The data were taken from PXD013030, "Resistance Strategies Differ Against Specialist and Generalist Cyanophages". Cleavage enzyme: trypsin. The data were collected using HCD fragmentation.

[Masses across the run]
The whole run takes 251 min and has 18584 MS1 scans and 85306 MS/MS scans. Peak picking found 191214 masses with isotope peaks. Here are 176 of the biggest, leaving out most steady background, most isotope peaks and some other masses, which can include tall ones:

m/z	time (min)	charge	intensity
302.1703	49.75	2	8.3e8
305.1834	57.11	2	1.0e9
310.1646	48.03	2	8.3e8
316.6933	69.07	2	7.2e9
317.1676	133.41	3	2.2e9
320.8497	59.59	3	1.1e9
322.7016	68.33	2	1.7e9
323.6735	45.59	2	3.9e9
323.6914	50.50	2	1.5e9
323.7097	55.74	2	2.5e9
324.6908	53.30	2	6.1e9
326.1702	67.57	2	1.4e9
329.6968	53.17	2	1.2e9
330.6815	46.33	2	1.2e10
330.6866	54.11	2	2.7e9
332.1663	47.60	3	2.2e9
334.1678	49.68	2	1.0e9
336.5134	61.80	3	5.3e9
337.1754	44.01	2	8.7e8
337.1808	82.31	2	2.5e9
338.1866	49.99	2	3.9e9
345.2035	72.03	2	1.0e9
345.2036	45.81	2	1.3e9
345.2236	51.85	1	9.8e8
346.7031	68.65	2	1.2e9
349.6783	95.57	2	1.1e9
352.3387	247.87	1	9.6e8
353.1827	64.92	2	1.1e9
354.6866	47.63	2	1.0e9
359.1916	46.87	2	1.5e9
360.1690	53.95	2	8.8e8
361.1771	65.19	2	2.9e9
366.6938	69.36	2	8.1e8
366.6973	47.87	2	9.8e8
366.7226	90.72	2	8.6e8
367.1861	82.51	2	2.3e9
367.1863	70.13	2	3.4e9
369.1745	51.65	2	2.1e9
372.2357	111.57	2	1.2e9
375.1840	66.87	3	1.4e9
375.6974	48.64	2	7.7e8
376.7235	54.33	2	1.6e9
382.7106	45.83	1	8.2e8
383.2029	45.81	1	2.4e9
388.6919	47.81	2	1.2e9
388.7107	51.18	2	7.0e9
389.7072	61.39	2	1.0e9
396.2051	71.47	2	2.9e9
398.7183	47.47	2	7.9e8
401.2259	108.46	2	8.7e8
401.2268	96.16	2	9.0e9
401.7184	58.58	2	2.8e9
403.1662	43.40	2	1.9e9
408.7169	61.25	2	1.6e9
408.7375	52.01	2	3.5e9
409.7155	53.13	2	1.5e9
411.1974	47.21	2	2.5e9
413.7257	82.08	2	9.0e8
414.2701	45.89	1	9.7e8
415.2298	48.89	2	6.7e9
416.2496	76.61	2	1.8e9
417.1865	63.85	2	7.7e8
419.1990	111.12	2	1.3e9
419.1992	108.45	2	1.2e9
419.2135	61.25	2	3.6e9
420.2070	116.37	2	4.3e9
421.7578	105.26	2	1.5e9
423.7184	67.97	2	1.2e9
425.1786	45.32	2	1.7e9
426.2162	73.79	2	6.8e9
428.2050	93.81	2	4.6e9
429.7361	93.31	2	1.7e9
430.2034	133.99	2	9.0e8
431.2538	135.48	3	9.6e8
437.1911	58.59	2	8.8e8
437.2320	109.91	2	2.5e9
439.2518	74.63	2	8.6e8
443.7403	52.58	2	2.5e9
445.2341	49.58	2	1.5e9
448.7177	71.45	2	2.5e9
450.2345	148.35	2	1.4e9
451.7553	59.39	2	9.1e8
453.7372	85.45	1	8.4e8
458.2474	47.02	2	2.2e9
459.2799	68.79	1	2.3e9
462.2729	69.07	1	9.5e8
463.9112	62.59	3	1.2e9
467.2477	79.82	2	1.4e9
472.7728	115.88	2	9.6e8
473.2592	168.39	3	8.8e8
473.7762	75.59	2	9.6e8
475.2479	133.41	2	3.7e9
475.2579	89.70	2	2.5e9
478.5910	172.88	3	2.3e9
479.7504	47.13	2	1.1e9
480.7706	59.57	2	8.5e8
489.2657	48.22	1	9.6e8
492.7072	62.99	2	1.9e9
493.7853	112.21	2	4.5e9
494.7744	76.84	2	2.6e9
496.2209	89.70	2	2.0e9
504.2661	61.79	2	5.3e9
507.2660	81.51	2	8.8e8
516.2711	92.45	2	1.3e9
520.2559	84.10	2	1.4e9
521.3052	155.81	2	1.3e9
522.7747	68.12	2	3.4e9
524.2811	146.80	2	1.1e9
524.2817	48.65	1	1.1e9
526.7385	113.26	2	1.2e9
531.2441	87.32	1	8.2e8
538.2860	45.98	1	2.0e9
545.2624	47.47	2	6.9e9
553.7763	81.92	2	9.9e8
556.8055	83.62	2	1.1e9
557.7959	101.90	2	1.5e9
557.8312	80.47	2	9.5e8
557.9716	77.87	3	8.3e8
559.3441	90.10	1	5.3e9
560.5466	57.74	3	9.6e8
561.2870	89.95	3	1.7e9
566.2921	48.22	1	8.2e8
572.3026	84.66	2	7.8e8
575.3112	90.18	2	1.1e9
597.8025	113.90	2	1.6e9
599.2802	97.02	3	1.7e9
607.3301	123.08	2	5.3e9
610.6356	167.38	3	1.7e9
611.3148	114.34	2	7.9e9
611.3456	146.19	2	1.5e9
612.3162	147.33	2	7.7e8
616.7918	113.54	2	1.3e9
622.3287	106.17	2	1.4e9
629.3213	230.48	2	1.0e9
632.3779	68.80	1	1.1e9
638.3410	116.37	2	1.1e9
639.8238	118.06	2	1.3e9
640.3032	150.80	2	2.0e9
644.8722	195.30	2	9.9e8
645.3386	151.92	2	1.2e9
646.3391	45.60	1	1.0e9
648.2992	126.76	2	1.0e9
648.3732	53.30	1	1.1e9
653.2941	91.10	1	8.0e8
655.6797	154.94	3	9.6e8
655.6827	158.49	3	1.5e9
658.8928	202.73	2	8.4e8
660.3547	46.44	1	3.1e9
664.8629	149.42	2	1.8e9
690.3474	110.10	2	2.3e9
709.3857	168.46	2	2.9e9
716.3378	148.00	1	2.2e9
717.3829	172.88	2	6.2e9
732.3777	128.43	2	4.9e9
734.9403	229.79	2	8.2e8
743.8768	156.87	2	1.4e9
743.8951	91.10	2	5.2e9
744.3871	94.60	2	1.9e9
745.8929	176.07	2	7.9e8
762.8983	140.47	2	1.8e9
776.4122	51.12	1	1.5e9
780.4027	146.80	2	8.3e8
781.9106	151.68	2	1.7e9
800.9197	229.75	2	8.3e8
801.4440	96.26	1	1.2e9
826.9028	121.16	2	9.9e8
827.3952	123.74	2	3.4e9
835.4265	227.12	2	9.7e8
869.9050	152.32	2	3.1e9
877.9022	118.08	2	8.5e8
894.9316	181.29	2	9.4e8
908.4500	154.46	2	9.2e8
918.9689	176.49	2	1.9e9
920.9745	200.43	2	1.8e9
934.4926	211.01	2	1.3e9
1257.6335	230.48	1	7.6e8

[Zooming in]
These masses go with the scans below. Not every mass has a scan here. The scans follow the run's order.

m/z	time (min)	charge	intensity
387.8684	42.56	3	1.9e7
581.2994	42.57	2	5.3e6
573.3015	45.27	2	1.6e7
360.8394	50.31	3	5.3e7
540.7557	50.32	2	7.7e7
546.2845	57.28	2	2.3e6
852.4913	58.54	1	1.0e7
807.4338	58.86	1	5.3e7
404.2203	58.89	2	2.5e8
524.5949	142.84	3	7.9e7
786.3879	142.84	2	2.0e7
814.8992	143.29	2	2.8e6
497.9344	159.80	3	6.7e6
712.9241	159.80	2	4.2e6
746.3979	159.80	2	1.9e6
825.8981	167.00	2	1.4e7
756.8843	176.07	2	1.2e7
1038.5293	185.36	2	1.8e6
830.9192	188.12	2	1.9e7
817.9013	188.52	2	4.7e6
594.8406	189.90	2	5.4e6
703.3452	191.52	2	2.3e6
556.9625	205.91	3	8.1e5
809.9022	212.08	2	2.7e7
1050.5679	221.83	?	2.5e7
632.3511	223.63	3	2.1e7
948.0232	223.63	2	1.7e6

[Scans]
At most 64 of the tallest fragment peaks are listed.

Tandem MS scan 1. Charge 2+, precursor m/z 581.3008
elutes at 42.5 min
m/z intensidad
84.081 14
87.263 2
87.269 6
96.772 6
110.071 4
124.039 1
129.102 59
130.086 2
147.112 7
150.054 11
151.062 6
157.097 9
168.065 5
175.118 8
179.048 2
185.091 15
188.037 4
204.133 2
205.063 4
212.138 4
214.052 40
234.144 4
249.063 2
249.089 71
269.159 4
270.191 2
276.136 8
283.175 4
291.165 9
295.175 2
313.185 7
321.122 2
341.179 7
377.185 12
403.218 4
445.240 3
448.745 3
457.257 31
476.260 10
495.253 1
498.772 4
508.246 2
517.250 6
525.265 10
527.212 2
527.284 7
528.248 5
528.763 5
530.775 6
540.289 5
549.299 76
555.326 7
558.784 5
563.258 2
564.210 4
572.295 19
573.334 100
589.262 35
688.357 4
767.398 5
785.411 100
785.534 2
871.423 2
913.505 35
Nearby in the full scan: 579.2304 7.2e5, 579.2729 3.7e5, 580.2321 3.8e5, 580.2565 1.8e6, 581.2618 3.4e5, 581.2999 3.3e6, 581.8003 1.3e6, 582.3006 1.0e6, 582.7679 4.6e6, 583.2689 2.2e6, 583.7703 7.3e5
Proposed sequence: TM[+15.9949]KPDPK[+57.0215]GSK (75%)
Fragment assignments: 147.112 (y1), 234.144 (y2), 291.165 (y3), 573.334 (y5), 688.357 (y6), 785.411 (y7), 913.505 (y8), 457.257 (y8++), 530.775 (y9++), 249.089 (b2), 377.185 (b3), 589.262 (b5), 871.423 (b7), 508.246 (b9++), 129.102 (y1-H2O), 130.086 (y1-NH3), 555.326 (y5-H2O), 767.398 (y7-H2O), 448.745 (y8-NH3++), 498.772 (y9-CH4SO++), 185.091 (b2-CH4SO), 313.185 (b3-CH4SO), 525.265 (b5-CH4SO), 549.299 (prec-CH4SO++), 572.295 (prec-H2O++), 276.136 (int M[+15.9949]K), 283.175 (int PK[+57.0215]), 341.179 (int KPD), 495.253 (int PDPK[+57.0215]), 84.081 (K-NH3 immonium)

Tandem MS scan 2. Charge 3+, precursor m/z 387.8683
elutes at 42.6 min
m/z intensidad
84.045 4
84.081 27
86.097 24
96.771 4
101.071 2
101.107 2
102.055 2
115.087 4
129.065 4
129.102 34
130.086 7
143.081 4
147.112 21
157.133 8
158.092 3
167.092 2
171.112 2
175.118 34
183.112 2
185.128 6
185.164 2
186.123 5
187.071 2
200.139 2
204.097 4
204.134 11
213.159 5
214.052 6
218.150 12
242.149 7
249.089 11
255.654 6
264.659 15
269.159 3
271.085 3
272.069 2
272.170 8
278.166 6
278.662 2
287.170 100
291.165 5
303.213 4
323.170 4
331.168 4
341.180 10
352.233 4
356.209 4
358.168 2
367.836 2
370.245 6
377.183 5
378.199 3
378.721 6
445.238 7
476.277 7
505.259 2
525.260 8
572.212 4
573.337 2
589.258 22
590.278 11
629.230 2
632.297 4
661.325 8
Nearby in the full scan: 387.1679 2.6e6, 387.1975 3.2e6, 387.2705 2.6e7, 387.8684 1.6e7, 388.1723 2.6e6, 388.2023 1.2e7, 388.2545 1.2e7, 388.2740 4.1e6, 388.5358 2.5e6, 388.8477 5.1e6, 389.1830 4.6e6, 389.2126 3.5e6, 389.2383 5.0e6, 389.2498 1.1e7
Proposed sequence: TM[+15.9949]KPDPK[+57.0215]GSK (75%)
Fragment assignments: 147.112 (y1), 291.165 (y3), 476.277 (y4), 573.337 (y5), 287.170 (y5++), 249.089 (b2), 377.183 (b3), 589.258 (b5), 129.102 (y1-H2O), 130.086 (y1-NH3), 278.166 (y5-H2O++), 341.180 (int KPD), 84.081 (K-NH3 immonium), 101.107 (K immonium)

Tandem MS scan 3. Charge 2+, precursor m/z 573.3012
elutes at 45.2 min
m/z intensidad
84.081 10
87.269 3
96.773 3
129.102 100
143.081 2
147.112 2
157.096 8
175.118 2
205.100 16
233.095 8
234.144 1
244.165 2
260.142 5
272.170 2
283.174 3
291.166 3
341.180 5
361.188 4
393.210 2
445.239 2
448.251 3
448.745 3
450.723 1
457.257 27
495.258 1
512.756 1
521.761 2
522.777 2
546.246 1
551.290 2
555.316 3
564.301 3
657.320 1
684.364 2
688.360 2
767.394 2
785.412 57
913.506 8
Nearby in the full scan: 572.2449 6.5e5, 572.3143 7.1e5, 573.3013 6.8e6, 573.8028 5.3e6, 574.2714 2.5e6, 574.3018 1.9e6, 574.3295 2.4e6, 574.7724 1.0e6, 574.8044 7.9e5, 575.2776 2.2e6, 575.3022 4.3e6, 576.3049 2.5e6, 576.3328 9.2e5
Proposed sequence: TMKPDPK[+57.0215]GSK (70%)
Fragment assignments: 147.112 (y1), 234.144 (y2), 291.166 (y3), 688.360 (y6), 785.412 (y7), 393.210 (y7++), 913.506 (y8), 457.257 (y8++), 522.777 (y9++), 233.095 (b2), 361.188 (b3), 129.102 (y1-H2O), 767.394 (y7-H2O), 448.251 (y8-H2O++), 448.745 (y8-NH3++), 205.100 (a2), 564.301 (prec-H2O++), 260.142 (int MK), 283.174 (int PK[+57.0215]), 341.180 (int KPD), 495.258 (int PDPK[+57.0215]), 84.081 (K-NH3 immonium)

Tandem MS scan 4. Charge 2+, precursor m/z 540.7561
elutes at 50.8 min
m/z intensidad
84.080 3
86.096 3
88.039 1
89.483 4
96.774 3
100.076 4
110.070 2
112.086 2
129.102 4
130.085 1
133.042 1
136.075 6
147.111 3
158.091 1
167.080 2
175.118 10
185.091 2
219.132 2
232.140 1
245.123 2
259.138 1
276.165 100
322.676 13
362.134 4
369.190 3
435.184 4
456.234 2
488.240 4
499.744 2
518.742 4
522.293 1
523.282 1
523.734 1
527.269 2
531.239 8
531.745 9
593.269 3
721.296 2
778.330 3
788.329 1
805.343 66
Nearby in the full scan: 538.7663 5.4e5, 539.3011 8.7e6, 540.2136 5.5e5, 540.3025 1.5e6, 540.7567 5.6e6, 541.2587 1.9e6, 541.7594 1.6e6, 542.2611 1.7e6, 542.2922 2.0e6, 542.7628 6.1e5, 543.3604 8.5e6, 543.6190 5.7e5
Proposed sequence: YGTDRPDTR (85%)
Fragment assignments: 175.118 (y1), 276.165 (y2), 488.240 (y4), 322.676 (y5++), 593.269 (b5), 805.343 (b7), 158.091 (y1-NH3), 259.138 (y2-NH3), 531.745 (prec-H2O++), 369.190 (int DRP), 88.039 (D immonium), 112.086 (R-NH3 immonium), 136.075 (Y immonium)

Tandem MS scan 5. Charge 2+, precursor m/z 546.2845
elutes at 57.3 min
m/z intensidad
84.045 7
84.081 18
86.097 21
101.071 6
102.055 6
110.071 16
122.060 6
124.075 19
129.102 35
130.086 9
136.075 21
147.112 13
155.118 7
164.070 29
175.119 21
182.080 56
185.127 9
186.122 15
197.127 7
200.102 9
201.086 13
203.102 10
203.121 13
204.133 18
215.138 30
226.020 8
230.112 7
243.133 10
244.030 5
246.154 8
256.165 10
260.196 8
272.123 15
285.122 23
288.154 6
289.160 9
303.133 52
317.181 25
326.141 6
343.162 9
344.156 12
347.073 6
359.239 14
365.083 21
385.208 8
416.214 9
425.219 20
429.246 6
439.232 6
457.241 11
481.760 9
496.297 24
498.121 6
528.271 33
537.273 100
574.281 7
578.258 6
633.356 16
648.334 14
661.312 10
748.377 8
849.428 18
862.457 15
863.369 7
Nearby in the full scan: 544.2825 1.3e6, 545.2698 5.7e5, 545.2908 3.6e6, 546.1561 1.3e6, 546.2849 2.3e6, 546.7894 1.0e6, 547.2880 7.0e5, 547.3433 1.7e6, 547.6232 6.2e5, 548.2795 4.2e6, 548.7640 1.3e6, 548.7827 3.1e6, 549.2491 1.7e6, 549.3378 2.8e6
Proposed sequence: ELTDHHLAR (99%)
Fragment assignments: 175.119 (y1), 246.154 (y2), 359.239 (y3), 496.297 (y4), 633.356 (y5), 317.181 (y5++), 748.377 (y6), 849.428 (y7), 425.219 (y7++), 481.760 (y8++), 243.133 (b2), 416.214 (y7-H2O++), 578.258 (b5-H2O), 102.055 (a1), 215.138 (a2), 537.273 (prec-H2O++), 84.045 (E-H2O immonium), 86.097 (L/I immonium), 110.071 (H immonium)

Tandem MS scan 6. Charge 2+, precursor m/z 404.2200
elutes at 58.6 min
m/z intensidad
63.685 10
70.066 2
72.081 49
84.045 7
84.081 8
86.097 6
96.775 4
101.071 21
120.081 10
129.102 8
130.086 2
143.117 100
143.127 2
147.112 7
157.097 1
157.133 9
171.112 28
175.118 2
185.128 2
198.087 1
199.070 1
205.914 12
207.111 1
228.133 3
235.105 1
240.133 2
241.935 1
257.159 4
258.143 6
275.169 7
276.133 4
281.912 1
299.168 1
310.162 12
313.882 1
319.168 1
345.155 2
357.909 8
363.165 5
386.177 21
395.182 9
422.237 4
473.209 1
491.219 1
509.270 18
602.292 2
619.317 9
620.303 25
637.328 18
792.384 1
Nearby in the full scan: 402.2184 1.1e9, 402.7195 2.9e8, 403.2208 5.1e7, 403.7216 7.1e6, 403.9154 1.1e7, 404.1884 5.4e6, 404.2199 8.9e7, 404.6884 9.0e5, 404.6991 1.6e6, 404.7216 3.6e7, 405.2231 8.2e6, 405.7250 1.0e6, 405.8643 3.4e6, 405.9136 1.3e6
Proposed sequence: AVQSFQK (99%)
Fragment assignments: 147.112 (y1), 275.169 (y2), 422.237 (y3), 509.270 (y4), 637.328 (y5), 319.168 (y5++), 171.112 (b2), 299.168 (b3), 129.102 (y1-H2O), 130.086 (y1-NH3), 257.159 (y2-H2O), 258.143 (y2-NH3), 619.317 (y5-H2O), 620.303 (y5-NH3), 310.162 (y5-H2O++), 143.117 (a2), 207.111 (int SF-CO), 228.133 (int VQ), 235.105 (int SF), 276.133 (int FQ), 345.155 (int QSF-H2O), 363.165 (int QSF), 491.219 (int QSFQ), 72.081 (V immonium), 84.045 (Q-NH3 immonium), 84.081 (K-NH3 immonium), 101.071 (Q immonium), 120.081 (F immonium)

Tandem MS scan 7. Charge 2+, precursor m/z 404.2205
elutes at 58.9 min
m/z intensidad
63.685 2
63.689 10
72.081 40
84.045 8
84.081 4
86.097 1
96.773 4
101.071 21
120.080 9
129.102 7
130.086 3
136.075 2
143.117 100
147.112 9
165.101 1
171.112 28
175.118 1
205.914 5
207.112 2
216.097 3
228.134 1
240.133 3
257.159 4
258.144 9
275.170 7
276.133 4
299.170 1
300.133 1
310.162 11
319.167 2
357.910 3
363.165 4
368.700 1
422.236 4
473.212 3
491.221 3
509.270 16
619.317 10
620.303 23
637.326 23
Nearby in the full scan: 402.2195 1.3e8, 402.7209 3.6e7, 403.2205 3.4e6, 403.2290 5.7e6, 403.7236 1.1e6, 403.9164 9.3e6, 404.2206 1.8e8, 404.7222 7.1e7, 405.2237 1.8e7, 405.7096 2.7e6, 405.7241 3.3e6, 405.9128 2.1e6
The same precursor as scan 6 and at about the same time. Recurring here: that scan's b2, b3, y1, y2, y3, y4, y5 and y5++.
Proposed sequence: AVQSFQK (99%)
Fragment assignments: 147.112 (y1), 275.170 (y2), 422.236 (y3), 509.270 (y4), 637.326 (y5), 319.167 (y5++), 368.700 (y6++), 171.112 (b2), 299.170 (b3), 129.102 (y1-H2O), 130.086 (y1-NH3), 257.159 (y2-H2O), 258.144 (y2-NH3), 619.317 (y5-H2O), 620.303 (y5-NH3), 310.162 (y5-H2O++), 143.117 (a2), 216.097 (int QS), 228.134 (int VQ), 276.133 (int FQ), 363.165 (int QSF), 491.221 (int QSFQ), 72.081 (V immonium), 84.045 (Q-NH3 immonium), 84.081 (K-NH3 immonium), 101.071 (Q immonium), 120.080 (F immonium)

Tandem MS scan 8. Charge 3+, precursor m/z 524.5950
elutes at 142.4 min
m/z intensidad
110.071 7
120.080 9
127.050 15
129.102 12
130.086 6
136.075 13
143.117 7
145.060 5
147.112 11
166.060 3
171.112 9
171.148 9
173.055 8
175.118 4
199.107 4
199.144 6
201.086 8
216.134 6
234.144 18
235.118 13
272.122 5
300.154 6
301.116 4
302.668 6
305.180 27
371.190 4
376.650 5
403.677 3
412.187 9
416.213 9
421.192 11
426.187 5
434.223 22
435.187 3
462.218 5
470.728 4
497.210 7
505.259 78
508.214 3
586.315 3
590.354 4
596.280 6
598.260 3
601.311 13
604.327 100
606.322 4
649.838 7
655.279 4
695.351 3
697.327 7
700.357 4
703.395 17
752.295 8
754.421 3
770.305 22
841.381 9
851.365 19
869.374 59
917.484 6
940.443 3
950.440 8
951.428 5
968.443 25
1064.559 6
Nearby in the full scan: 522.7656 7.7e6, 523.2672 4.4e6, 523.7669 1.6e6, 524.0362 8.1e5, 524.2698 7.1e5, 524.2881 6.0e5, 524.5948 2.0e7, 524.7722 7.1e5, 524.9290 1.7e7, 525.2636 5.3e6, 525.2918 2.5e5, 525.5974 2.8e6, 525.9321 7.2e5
Proposed sequence: GDTPHFDVVVAEASK (99%)
Fragment assignments: 147.112 (y1), 234.144 (y2), 305.180 (y3), 434.223 (y4), 505.259 (y5), 604.327 (y6), 302.668 (y6++), 703.395 (y7), 917.484 (y9), 1064.559 (y10), 601.311 (y11++), 649.838 (y12++), 700.357 (y13++), 173.055 (b2), 508.214 (b5), 655.279 (b6), 770.305 (b7), 869.374 (b8), 435.187 (b8++), 968.443 (b9), 129.102 (y1-H2O), 130.086 (y1-NH3), 216.134 (y2-H2O), 416.213 (y4-H2O), 586.315 (y6-H2O), 752.295 (b7-H2O), 376.650 (b7-H2O++), 851.365 (b8-H2O), 426.187 (b8-H2O++), 950.440 (b9-H2O), 145.060 (a2), 841.381 (a8), 940.443 (a9), 143.117 (int VA-CO), 171.112 (int VA), 171.148 (int VV-CO), 199.107 (int TP), 199.144 (int VV), 201.086 (int AE), 235.118 (int PH), 272.122 (int AEA), 300.154 (int VAE), 371.190 (int VAEA), 497.210 (int PHFD), 596.280 (int PHFDV), 695.351 (int PHFDVV), 110.071 (H immonium), 120.080 (F immonium)

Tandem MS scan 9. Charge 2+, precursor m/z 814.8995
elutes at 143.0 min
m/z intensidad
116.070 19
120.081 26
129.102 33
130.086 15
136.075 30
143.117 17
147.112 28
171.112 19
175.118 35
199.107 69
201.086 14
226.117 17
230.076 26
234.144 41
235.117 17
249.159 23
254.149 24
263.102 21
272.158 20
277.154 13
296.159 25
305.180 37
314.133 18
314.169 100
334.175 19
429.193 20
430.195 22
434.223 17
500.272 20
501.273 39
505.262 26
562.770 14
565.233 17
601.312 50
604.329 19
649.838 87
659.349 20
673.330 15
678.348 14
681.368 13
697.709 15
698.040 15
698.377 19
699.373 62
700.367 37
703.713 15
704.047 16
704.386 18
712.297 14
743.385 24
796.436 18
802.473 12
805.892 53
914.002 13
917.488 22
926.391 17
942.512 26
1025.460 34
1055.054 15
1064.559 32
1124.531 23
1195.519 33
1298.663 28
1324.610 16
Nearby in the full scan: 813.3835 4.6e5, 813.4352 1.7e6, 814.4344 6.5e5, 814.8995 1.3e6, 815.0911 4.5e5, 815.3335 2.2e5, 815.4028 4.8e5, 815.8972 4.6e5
Proposed sequence: GD[+57.0215]TPHFDVVVAEASK (35%) or [+57.0215]-GDTPHFDVVVAEASK (35%)
Fragment assignments (best match): 147.112 (y1), 234.144 (y2), 305.180 (y3), 434.223 (y4), 505.262 (y5), 604.329 (y6), 802.473 (y8), 917.488 (y9), 1064.559 (y10), 601.312 (y11++), 1298.663 (y12), 649.838 (y12++), 700.367 (y13++), 230.076 (b2), 565.233 (b5), 712.297 (b6), 926.391 (b8), 1025.460 (b9), 1124.531 (b10), 562.770 (b10++), 1324.610 (b12), 129.102 (y1-H2O), 130.086 (y1-NH3), 805.892 (prec-H2O++), 143.117 (int VA-CO), 171.112 (int VA), 199.107 (int TP), 201.086 (int AE), 235.117 (int PH), 263.102 (int FD), 314.169 (int DVV), 120.081 (F immonium)

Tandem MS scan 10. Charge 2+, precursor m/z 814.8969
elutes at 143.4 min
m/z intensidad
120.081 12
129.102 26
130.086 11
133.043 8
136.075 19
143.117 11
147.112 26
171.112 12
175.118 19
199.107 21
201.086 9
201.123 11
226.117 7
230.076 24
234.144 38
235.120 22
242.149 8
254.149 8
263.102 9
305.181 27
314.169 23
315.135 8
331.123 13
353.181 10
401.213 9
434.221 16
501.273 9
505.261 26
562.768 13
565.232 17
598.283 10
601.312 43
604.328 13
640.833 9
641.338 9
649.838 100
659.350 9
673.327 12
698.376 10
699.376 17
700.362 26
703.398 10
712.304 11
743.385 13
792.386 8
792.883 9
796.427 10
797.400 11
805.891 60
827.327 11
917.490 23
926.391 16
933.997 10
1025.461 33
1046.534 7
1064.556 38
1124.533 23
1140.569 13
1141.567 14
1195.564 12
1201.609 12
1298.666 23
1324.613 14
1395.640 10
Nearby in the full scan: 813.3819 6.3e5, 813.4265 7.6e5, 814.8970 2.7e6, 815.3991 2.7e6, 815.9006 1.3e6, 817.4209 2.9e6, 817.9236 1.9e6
Proposed sequence: [+57.0215]-GDTPHFDVVVAEASK (45%) or GD[+57.0215]TPHFDVVVAEASK (25%)
Fragment assignments (best match): 147.112 (y1), 234.144 (y2), 305.181 (y3), 434.221 (y4), 505.261 (y5), 604.328 (y6), 703.398 (y7), 917.490 (y9), 1064.556 (y10), 1201.609 (y11), 601.312 (y11++), 1298.666 (y12), 649.838 (y12++), 700.362 (y13++), 230.076 (b2), 331.123 (b3), 565.232 (b5), 712.304 (b6), 827.327 (b7), 926.391 (b8), 1025.461 (b9), 1124.533 (b10), 562.768 (b10++), 1195.564 (b11), 598.283 (b11++), 1324.613 (b12), 1395.640 (b13), 129.102 (y1-H2O), 130.086 (y1-NH3), 640.833 (y12-H2O++), 805.891 (prec-H2O++), 143.117 (int VA-CO), 171.112 (int VA), 199.107 (int TP), 201.086 (int AE), 235.120 (int PH), 263.102 (int FD), 314.169 (int DVV), 120.081 (F immonium), 641.338 (y12-H2O++ 13C)

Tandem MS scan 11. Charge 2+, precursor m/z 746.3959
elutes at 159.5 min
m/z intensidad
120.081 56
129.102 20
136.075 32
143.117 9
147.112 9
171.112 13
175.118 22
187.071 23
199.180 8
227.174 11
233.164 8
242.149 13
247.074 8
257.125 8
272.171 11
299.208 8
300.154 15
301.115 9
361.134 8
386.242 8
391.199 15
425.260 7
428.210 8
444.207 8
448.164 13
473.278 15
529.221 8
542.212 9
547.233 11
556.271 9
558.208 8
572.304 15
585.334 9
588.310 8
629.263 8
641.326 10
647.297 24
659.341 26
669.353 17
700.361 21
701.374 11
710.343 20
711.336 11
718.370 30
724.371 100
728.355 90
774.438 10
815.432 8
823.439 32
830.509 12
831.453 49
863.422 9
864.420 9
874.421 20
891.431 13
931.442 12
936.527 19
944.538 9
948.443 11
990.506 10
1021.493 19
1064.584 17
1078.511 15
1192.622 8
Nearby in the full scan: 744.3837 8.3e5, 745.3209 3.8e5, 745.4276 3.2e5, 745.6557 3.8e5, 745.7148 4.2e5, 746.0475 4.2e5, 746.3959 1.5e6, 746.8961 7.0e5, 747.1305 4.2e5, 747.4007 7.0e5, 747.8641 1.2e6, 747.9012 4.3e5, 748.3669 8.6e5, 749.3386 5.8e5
Proposed sequence: DALQQLVPSDLHR (99%)
Fragment assignments: 175.118 (y1), 425.260 (y3), 724.371 (y6), 823.439 (y7), 936.527 (y8), 1064.584 (y9), 187.071 (b2), 300.154 (b3), 428.210 (b4), 556.271 (b5), 669.353 (b6), 659.341 (b12++), 588.310 (y10-NH3++)

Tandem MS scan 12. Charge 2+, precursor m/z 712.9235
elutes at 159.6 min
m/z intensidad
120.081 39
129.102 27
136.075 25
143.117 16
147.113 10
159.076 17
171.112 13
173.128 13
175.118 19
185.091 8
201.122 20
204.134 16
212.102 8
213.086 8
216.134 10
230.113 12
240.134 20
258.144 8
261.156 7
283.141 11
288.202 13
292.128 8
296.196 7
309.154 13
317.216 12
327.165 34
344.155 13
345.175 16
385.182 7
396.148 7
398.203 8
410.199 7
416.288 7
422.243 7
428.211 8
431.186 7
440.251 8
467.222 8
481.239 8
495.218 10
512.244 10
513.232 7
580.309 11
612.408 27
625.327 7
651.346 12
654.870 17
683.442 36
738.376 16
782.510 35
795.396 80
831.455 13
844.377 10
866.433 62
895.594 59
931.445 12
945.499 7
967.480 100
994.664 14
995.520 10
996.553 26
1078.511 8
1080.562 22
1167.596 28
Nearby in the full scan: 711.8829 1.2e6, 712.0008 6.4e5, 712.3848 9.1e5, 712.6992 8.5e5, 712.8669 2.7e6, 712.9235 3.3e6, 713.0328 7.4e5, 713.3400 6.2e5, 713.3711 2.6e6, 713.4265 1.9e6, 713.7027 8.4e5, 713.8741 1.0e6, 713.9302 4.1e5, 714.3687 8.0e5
Proposed sequence: TGANSVLVAPVVIGK (99%)
Fragment assignments: 147.113 (y1), 204.134 (y2), 317.216 (y3), 416.288 (y4), 612.408 (y6), 683.442 (y7), 782.510 (y8), 895.594 (y9), 994.664 (y10), 159.076 (b2), 230.113 (b3), 344.155 (b4), 431.186 (b5), 129.102 (y1-H2O), 212.102 (b3-H2O), 512.244 (b6-H2O), 513.232 (b6-NH3), 625.327 (b7-H2O), 296.196 (int PVV)

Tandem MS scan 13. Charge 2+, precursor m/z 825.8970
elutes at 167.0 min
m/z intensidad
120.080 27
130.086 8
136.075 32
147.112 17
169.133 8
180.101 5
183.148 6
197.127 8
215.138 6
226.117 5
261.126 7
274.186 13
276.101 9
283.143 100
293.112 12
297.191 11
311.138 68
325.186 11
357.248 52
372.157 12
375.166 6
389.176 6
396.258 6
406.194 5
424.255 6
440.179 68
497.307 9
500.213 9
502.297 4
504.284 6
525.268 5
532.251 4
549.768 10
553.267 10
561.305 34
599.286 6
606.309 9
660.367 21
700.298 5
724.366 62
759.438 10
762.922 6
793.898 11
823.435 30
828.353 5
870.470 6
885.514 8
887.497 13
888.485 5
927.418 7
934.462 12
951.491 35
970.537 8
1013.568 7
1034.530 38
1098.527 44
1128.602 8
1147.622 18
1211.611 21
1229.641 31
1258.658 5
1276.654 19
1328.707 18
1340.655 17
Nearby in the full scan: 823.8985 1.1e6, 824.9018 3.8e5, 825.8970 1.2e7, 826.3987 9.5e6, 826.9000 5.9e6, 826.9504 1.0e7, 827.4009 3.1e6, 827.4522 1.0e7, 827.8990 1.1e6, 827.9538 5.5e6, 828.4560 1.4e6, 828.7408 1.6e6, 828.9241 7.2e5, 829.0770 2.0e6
Proposed sequence: FYEIM[+15.9949]QVYGM[+15.9949]PLK (99%)
Fragment assignments: 147.112 (y1), 357.248 (y3), 504.284 (y4), 561.305 (y5), 724.366 (y6), 823.435 (y7), 951.491 (y8), 1098.527 (y9), 549.768 (y9++), 1211.611 (y10), 606.309 (y10++), 1340.655 (y11), 311.138 (b2), 440.179 (b3), 553.267 (b4), 700.298 (b5), 828.353 (b6), 927.418 (b7), 130.086 (y1-NH3), 497.307 (y5-CH4SO), 660.367 (y6-CH4SO), 759.438 (y7-CH4SO), 887.497 (y8-CH4SO), 934.462 (y8-NH3), 1034.530 (y9-CH4SO), 1276.654 (y11-CH4SO), 283.143 (a2), 525.268 (a4), 793.898 (prec-CH4SO++), 261.126 (int IM[+15.9949]), 276.101 (int M[+15.9949]Q), 293.112 (int YE), 375.166 (int M[+15.9949]QV), 406.194 (int YEI), 120.080 (F immonium), 136.075 (Y immonium)

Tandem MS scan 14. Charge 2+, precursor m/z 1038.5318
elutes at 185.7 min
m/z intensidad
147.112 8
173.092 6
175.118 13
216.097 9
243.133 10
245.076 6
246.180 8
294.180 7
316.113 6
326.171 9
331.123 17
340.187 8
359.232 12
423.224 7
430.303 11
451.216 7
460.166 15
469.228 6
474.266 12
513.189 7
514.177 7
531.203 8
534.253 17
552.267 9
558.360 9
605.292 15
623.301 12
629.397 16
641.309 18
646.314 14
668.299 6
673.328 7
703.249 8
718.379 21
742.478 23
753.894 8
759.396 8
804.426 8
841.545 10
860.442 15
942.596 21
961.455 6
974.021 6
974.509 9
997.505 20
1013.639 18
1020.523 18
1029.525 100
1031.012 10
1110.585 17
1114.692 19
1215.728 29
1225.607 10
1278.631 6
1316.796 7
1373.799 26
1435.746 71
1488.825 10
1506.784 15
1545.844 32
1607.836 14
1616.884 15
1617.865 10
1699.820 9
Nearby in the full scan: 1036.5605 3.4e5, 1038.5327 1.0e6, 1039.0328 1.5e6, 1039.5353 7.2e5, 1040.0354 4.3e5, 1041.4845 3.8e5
Proposed sequence: EPLETAPLDIHTLGDDALR (99%)
Fragment assignments: 175.118 (y1), 474.266 (y4), 646.314 (y6), 759.396 (y7), 860.442 (y8), 997.505 (y9), 1110.585 (y10), 1225.607 (y11), 1435.746 (y13), 718.379 (y13++), 1506.784 (y14), 753.894 (y14++), 1607.836 (y15), 804.426 (y15++), 974.021 (y18++), 340.187 (b3), 469.228 (b4), 641.309 (b6), 451.216 (b4-H2O), 552.267 (b5-H2O), 623.301 (b6-H2O), 1699.820 (b16-H2O), 1029.525 (prec-H2O++), 173.092 (int TA), 243.133 (int LE), 326.171 (int PLD)

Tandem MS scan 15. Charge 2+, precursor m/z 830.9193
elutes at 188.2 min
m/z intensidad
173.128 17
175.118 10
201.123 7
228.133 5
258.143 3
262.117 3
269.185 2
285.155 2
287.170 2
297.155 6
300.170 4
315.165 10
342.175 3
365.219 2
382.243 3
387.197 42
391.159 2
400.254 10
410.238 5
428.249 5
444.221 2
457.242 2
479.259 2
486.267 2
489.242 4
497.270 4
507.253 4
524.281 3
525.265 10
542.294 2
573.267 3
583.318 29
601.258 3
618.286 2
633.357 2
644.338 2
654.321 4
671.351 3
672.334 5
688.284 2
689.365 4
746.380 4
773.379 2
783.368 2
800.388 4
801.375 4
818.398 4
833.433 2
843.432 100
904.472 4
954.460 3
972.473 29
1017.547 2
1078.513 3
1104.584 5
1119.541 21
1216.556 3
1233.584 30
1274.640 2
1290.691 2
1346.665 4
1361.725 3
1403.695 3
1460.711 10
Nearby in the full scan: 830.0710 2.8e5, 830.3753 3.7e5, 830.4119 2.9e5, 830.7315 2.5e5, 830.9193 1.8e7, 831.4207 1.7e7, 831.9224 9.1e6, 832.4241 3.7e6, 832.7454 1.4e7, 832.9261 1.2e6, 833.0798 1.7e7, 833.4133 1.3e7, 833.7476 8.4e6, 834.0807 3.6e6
Proposed sequence: SLGGLNFEPYPVPDR (99%)
Fragment assignments: 175.118 (y1), 387.197 (y3), 486.267 (y4), 583.318 (y5), 746.380 (y6), 843.432 (y7), 972.473 (y8), 1119.541 (y9), 1233.584 (y10), 1346.665 (y11), 1403.695 (y12), 1460.711 (y13), 201.123 (b2), 258.143 (b3), 315.165 (b4), 428.249 (b5), 542.294 (b6), 689.365 (b7), 818.398 (b8), 1078.513 (b10), 1274.640 (b12), 954.460 (y8-H2O), 1216.556 (y10-NH3), 297.155 (b4-H2O), 410.238 (b5-H2O), 524.281 (b6-H2O), 525.265 (b6-NH3), 671.351 (b7-H2O), 672.334 (b7-NH3), 800.388 (b8-H2O), 801.375 (b8-NH3), 173.128 (a2), 287.170 (a4), 400.254 (a5), 228.133 (int LN), 262.117 (int NF), 285.155 (int GLN), 342.175 (int GGLN), 391.159 (int NFE), 457.242 (int PYPV)

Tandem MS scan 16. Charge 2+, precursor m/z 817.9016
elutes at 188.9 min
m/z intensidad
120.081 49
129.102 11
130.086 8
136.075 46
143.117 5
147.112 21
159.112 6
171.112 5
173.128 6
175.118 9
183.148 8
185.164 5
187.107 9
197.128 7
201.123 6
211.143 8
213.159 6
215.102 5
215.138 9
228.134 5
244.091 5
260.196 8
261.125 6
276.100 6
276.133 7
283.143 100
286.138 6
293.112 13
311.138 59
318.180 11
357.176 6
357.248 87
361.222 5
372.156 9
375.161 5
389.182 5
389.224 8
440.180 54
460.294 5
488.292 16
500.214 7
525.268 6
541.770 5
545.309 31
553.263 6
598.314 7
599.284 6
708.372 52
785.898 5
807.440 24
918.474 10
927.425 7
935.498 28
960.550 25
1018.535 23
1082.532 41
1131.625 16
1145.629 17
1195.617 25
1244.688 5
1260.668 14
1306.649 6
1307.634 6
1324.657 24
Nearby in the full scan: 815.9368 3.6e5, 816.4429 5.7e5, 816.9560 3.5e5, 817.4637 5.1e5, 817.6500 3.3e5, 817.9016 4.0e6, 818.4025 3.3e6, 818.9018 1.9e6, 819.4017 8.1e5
Against scan 13, the neutral mass is about 15.99 Da lighter. The peaks in common include that scan's b2, b3, b4, b7, y1 and y3. Shifted by that mass: scan 13's y4 to 488.292, y5 to 545.309, y6 to 708.372, y7 to 807.440, y8 to 935.498.
Proposed sequence: FYEIM[+15.9949]QVYGMPLK (99%)
Fragment assignments: 147.112 (y1), 260.196 (y2), 357.248 (y3), 488.292 (y4), 545.309 (y5), 708.372 (y6), 807.440 (y7), 935.498 (y8), 1082.532 (y9), 541.770 (y9++), 1195.617 (y10), 598.314 (y10++), 1324.657 (y11), 311.138 (b2), 440.180 (b3), 553.263 (b4), 927.425 (b7), 129.102 (y1-H2O), 130.086 (y1-NH3), 918.474 (y8-NH3), 1018.535 (y9-CH4SO), 1131.625 (y10-CH4SO), 1260.668 (y11-CH4SO), 1306.649 (y11-H2O), 1307.634 (y11-NH3), 283.143 (a2), 525.268 (a4), 785.898 (prec-CH4SO++), 183.148 (int PL-CO), 211.143 (int PL), 228.134 (int QV), 261.125 (int IM[+15.9949]), 276.100 (int M[+15.9949]Q), 293.112 (int YE), 389.182 (int IM[+15.9949]Q), 120.081 (F immonium), 136.075 (Y immonium)

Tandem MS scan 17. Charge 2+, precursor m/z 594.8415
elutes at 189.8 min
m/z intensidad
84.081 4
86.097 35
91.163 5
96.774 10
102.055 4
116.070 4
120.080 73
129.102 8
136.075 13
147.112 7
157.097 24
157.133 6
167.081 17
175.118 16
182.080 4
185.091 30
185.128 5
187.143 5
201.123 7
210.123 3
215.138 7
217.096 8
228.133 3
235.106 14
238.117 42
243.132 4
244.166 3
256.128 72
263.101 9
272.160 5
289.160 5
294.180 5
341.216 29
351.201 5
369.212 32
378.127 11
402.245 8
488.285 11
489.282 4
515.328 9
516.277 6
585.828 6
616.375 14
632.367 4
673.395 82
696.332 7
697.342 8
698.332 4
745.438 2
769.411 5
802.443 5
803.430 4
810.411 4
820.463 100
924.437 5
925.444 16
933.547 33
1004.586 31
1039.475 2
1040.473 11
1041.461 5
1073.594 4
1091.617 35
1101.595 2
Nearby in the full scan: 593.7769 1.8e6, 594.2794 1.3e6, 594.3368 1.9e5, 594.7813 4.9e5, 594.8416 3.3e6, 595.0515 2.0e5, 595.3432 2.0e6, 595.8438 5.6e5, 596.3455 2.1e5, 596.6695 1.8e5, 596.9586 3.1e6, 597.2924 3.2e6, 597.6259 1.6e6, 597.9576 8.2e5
Proposed sequence: PSALFGTLLNR (99%)
Fragment assignments: 175.118 (y1), 289.160 (y2), 402.245 (y3), 515.328 (y4), 616.375 (y5), 673.395 (y6), 820.463 (y7), 933.547 (y8), 1004.586 (y9), 1091.617 (y10), 185.091 (b2), 256.128 (b3), 369.212 (b4), 516.277 (b5), 803.430 (y7-NH3), 167.081 (b2-H2O), 238.117 (b3-H2O), 351.201 (b4-H2O), 157.097 (a2), 228.133 (a3), 341.216 (a4), 488.285 (a5), 585.828 (prec-H2O++), 157.133 (int AL-CO), 185.128 (int AL), 187.143 (int TL-CO), 215.138 (int TL), 272.160 (int SAL), 86.097 (L/I immonium), 120.080 (F immonium)

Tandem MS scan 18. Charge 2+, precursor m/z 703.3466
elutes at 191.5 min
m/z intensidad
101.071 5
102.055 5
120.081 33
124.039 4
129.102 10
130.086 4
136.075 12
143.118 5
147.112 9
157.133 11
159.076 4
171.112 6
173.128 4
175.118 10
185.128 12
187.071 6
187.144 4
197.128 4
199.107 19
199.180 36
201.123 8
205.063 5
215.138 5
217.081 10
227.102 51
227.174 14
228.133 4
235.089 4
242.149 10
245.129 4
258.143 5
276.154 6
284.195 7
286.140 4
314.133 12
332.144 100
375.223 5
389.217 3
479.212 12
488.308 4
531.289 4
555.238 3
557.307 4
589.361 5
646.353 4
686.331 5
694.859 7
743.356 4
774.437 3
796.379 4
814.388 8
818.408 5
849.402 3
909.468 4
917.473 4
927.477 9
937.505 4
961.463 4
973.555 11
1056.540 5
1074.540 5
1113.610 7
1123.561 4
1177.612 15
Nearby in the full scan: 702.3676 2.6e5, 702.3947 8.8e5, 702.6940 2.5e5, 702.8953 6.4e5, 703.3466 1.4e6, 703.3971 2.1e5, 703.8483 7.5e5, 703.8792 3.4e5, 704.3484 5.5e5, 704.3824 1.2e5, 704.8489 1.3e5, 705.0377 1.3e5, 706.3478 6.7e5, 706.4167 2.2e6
Proposed sequence: LAEGN[+0.9840]SIQLFPES (90%)
Fragment assignments: 235.089 (y2), 332.144 (y3), 479.212 (y4), 185.128 (b2), 686.331 (b7), 814.388 (b8), 927.477 (b9), 1074.540 (b10), 217.081 (y2-H2O), 314.133 (y3-H2O), 555.238 (b6-H2O), 796.379 (b8-H2O), 909.468 (b9-H2O), 1056.540 (b10-H2O), 157.133 (a2), 389.217 (int QLF), 101.071 (Q immonium), 102.055 (E immonium), 120.081 (F immonium)

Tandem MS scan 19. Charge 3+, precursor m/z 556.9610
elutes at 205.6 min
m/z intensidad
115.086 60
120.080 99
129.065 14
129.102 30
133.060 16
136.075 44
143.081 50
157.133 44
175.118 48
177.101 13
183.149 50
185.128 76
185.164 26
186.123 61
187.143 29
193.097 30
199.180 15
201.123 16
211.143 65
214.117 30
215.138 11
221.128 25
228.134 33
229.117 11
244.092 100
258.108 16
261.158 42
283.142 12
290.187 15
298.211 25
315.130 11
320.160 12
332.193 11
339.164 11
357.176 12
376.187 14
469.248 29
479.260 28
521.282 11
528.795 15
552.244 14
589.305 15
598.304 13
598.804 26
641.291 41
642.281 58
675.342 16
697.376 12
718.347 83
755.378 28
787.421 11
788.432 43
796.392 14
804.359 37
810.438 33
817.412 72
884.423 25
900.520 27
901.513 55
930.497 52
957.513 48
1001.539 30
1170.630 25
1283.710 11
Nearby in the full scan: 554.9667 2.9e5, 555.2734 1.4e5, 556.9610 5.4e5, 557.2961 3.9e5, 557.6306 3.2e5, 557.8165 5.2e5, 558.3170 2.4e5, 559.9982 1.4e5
Proposed sequence: AADQLNVFDLLHANK (99%)
Fragment assignments: 261.158 (y2), 332.193 (y3), 469.248 (y4), 810.438 (y7), 957.513 (y8), 479.260 (y8++), 528.795 (y9++), 1170.630 (y10), 1283.710 (y11), 143.081 (b2), 258.108 (b3), 129.102 (y1-H2O), 697.376 (y12-H2O++), 755.378 (y13-NH3++), 115.086 (a2), 315.130 (int ADQ), 357.176 (int DQL), 376.187 (int FDL), 120.080 (F immonium)

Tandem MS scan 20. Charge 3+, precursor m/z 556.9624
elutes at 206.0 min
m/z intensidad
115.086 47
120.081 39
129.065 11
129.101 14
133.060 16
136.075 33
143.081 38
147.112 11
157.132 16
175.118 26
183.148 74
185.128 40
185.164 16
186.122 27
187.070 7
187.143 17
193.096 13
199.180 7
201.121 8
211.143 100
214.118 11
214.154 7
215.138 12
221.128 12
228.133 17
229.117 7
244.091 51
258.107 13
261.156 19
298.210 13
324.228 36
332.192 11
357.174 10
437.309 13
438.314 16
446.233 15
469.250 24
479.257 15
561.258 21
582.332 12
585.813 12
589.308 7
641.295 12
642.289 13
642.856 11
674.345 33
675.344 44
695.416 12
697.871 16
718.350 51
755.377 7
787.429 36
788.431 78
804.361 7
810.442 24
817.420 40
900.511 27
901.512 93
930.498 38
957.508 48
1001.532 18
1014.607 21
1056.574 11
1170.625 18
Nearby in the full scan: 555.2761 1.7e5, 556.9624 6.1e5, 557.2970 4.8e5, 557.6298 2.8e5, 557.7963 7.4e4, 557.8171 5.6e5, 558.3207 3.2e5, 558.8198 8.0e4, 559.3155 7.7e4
The same precursor as scan 19 and at about the same time. Recurring here: scan 19's b3, y2, y3, y4, y7, y8, y8++ and y10.
Proposed sequence: AADQLNVFDLLHANK (99%)
Fragment assignments: 147.112 (y1), 261.156 (y2), 332.192 (y3), 469.250 (y4), 582.332 (y5), 695.416 (y6), 810.442 (y7), 957.508 (y8), 479.257 (y8++), 1056.574 (y9), 1170.625 (y10), 585.813 (y10++), 143.081 (b2), 258.107 (b3), 129.101 (y1-H2O), 697.871 (y12-NH3++), 755.377 (y13-NH3++), 115.086 (a2), 357.174 (int DQL), 120.081 (F immonium)

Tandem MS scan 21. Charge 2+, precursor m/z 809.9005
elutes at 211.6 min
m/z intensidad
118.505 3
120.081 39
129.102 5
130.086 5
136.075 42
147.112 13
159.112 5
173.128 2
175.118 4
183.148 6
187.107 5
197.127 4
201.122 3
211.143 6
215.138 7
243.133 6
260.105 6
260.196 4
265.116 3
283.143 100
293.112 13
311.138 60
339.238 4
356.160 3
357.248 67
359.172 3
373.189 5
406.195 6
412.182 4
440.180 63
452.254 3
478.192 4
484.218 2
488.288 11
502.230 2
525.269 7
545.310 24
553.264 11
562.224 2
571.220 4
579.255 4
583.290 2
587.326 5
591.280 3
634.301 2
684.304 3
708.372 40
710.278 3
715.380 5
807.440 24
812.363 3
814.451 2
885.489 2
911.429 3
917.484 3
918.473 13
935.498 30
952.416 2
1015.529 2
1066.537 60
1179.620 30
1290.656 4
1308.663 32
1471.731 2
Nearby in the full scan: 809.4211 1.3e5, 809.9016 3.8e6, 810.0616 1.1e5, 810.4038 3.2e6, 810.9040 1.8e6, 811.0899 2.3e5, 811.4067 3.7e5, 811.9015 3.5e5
Relative to scan 16, this peptide measures about 16.00 Da lighter. Recurring here: scan 16's y1, y2, y3, y4, y5, y6, y7 and y8. Shifted by that mass: scan 16's b7 to 911.429, y9 to 1066.537, y10 to 1179.620, y11 to 1308.663.
Proposed sequence: FYEIMQVYGMPLK (99%)
Fragment assignments: 147.112 (y1), 260.196 (y2), 357.248 (y3), 488.288 (y4), 545.310 (y5), 708.372 (y6), 807.440 (y7), 935.498 (y8), 1066.537 (y9), 1179.620 (y10), 1308.663 (y11), 1471.731 (y12), 311.138 (b2), 440.180 (b3), 553.264 (b4), 684.304 (b5), 812.363 (b6), 911.429 (b7), 129.102 (y1-H2O), 130.086 (y1-NH3), 339.238 (y3-H2O), 918.473 (y8-NH3), 1290.656 (y11-H2O), 283.143 (a2), 412.182 (a3), 525.269 (a4), 183.148 (int PL-CO), 211.143 (int PL), 215.138 (int EI-CO), 243.133 (int EI), 260.105 (int MQ), 265.116 (int YE-CO), 293.112 (int YE), 359.172 (int MQV), 373.189 (int IMQ), 406.195 (int YEI), 502.230 (int EIMQ), 120.081 (F immonium), 136.075 (Y immonium)

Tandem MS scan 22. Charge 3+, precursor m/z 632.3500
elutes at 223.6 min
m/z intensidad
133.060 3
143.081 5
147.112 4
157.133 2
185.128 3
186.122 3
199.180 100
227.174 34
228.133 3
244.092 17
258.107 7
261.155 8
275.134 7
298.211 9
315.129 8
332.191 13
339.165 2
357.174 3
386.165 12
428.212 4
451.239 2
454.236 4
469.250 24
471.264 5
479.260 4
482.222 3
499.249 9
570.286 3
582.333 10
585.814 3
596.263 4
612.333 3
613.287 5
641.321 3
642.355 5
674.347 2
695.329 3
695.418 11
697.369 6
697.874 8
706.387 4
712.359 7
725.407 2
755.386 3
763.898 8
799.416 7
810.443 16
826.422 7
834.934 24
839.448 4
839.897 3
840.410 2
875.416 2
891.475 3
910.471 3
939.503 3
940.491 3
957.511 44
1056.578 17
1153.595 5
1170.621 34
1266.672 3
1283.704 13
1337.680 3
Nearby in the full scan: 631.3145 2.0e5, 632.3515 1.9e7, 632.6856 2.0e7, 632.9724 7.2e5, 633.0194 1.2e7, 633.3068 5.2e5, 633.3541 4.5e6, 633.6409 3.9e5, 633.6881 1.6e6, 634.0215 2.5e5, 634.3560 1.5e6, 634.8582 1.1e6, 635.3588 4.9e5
Relative to scan 20, this peptide measures about 226.16 Da heavier. The peaks in common include that scan's y5, y6, y7, y8, y8++, y9, y10 and y10++.
Proposed sequence: LIAADQLNVFDLLHANK (99%)
Fragment assignments: 147.112 (y1), 261.155 (y2), 332.191 (y3), 469.250 (y4), 582.333 (y5), 695.418 (y6), 810.443 (y7), 957.511 (y8), 479.260 (y8++), 1056.578 (y9), 1170.621 (y10), 585.814 (y10++), 1283.704 (y11), 642.355 (y11++), 706.387 (y12++), 763.898 (y13++), 799.416 (y14++), 834.934 (y15++), 891.475 (y16++), 227.174 (b2), 298.211 (b3), 612.333 (b6), 451.239 (y4-H2O), 939.503 (y8-H2O), 940.491 (y8-NH3), 1153.595 (y10-NH3), 1266.672 (y11-NH3), 697.874 (y12-NH3++), 755.386 (y13-NH3++), 826.422 (y15-NH3++), 199.180 (a2), 143.081 (int AA), 157.133 (int IA-CO), 185.128 (int IA), 228.133 (int LN), 244.092 (int DQ), 258.107 (int AAD), 315.129 (int ADQ), 357.174 (int DQL), 386.165 (int AADQ), 428.212 (int ADQL)

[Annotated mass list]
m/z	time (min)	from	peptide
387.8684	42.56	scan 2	TM[+15.9949]KPDPK[+57.0215]GSK (uncertain)
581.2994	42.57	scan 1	TM[+15.9949]KPDPK[+57.0215]GSK (uncertain)
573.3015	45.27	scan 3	TMKPDPK[+57.0215]GSK (uncertain)
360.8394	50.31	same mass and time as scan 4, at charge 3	YGTDRPDTR
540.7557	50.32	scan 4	YGTDRPDTR
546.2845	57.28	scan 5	ELTDHHLAR
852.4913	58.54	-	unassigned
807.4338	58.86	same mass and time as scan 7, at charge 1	AVQSFQK
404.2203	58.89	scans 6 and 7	AVQSFQK
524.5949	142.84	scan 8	GDTPHFDVVVAEASK
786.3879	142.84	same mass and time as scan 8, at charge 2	GDTPHFDVVVAEASK
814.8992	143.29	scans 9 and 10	[+57.0215]-GDTPHFDVVVAEASK (only a guess)
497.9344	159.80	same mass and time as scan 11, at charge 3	DALQQLVPSDLHR
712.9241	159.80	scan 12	TGANSVLVAPVVIGK
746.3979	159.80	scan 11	DALQQLVPSDLHR
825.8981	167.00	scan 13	FYEIM[+15.9949]QVYGM[+15.9949]PLK
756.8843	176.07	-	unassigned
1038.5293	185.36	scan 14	EPLETAPLDIHTLGDDALR
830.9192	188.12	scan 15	SLGGLNFEPYPVPDR
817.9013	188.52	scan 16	FYEIM[+15.9949]QVYGMPLK
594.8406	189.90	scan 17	PSALFGTLLNR
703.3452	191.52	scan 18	LAEGN[+0.9840]SIQLFPES
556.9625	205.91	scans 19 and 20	AADQLNVFDLLHANK
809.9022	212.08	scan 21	FYEIMQVYGMPLK
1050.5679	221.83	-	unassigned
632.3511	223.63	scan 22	LIAADQLNVFDLLHANK
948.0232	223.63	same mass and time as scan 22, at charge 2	LIAADQLNVFDLLHANK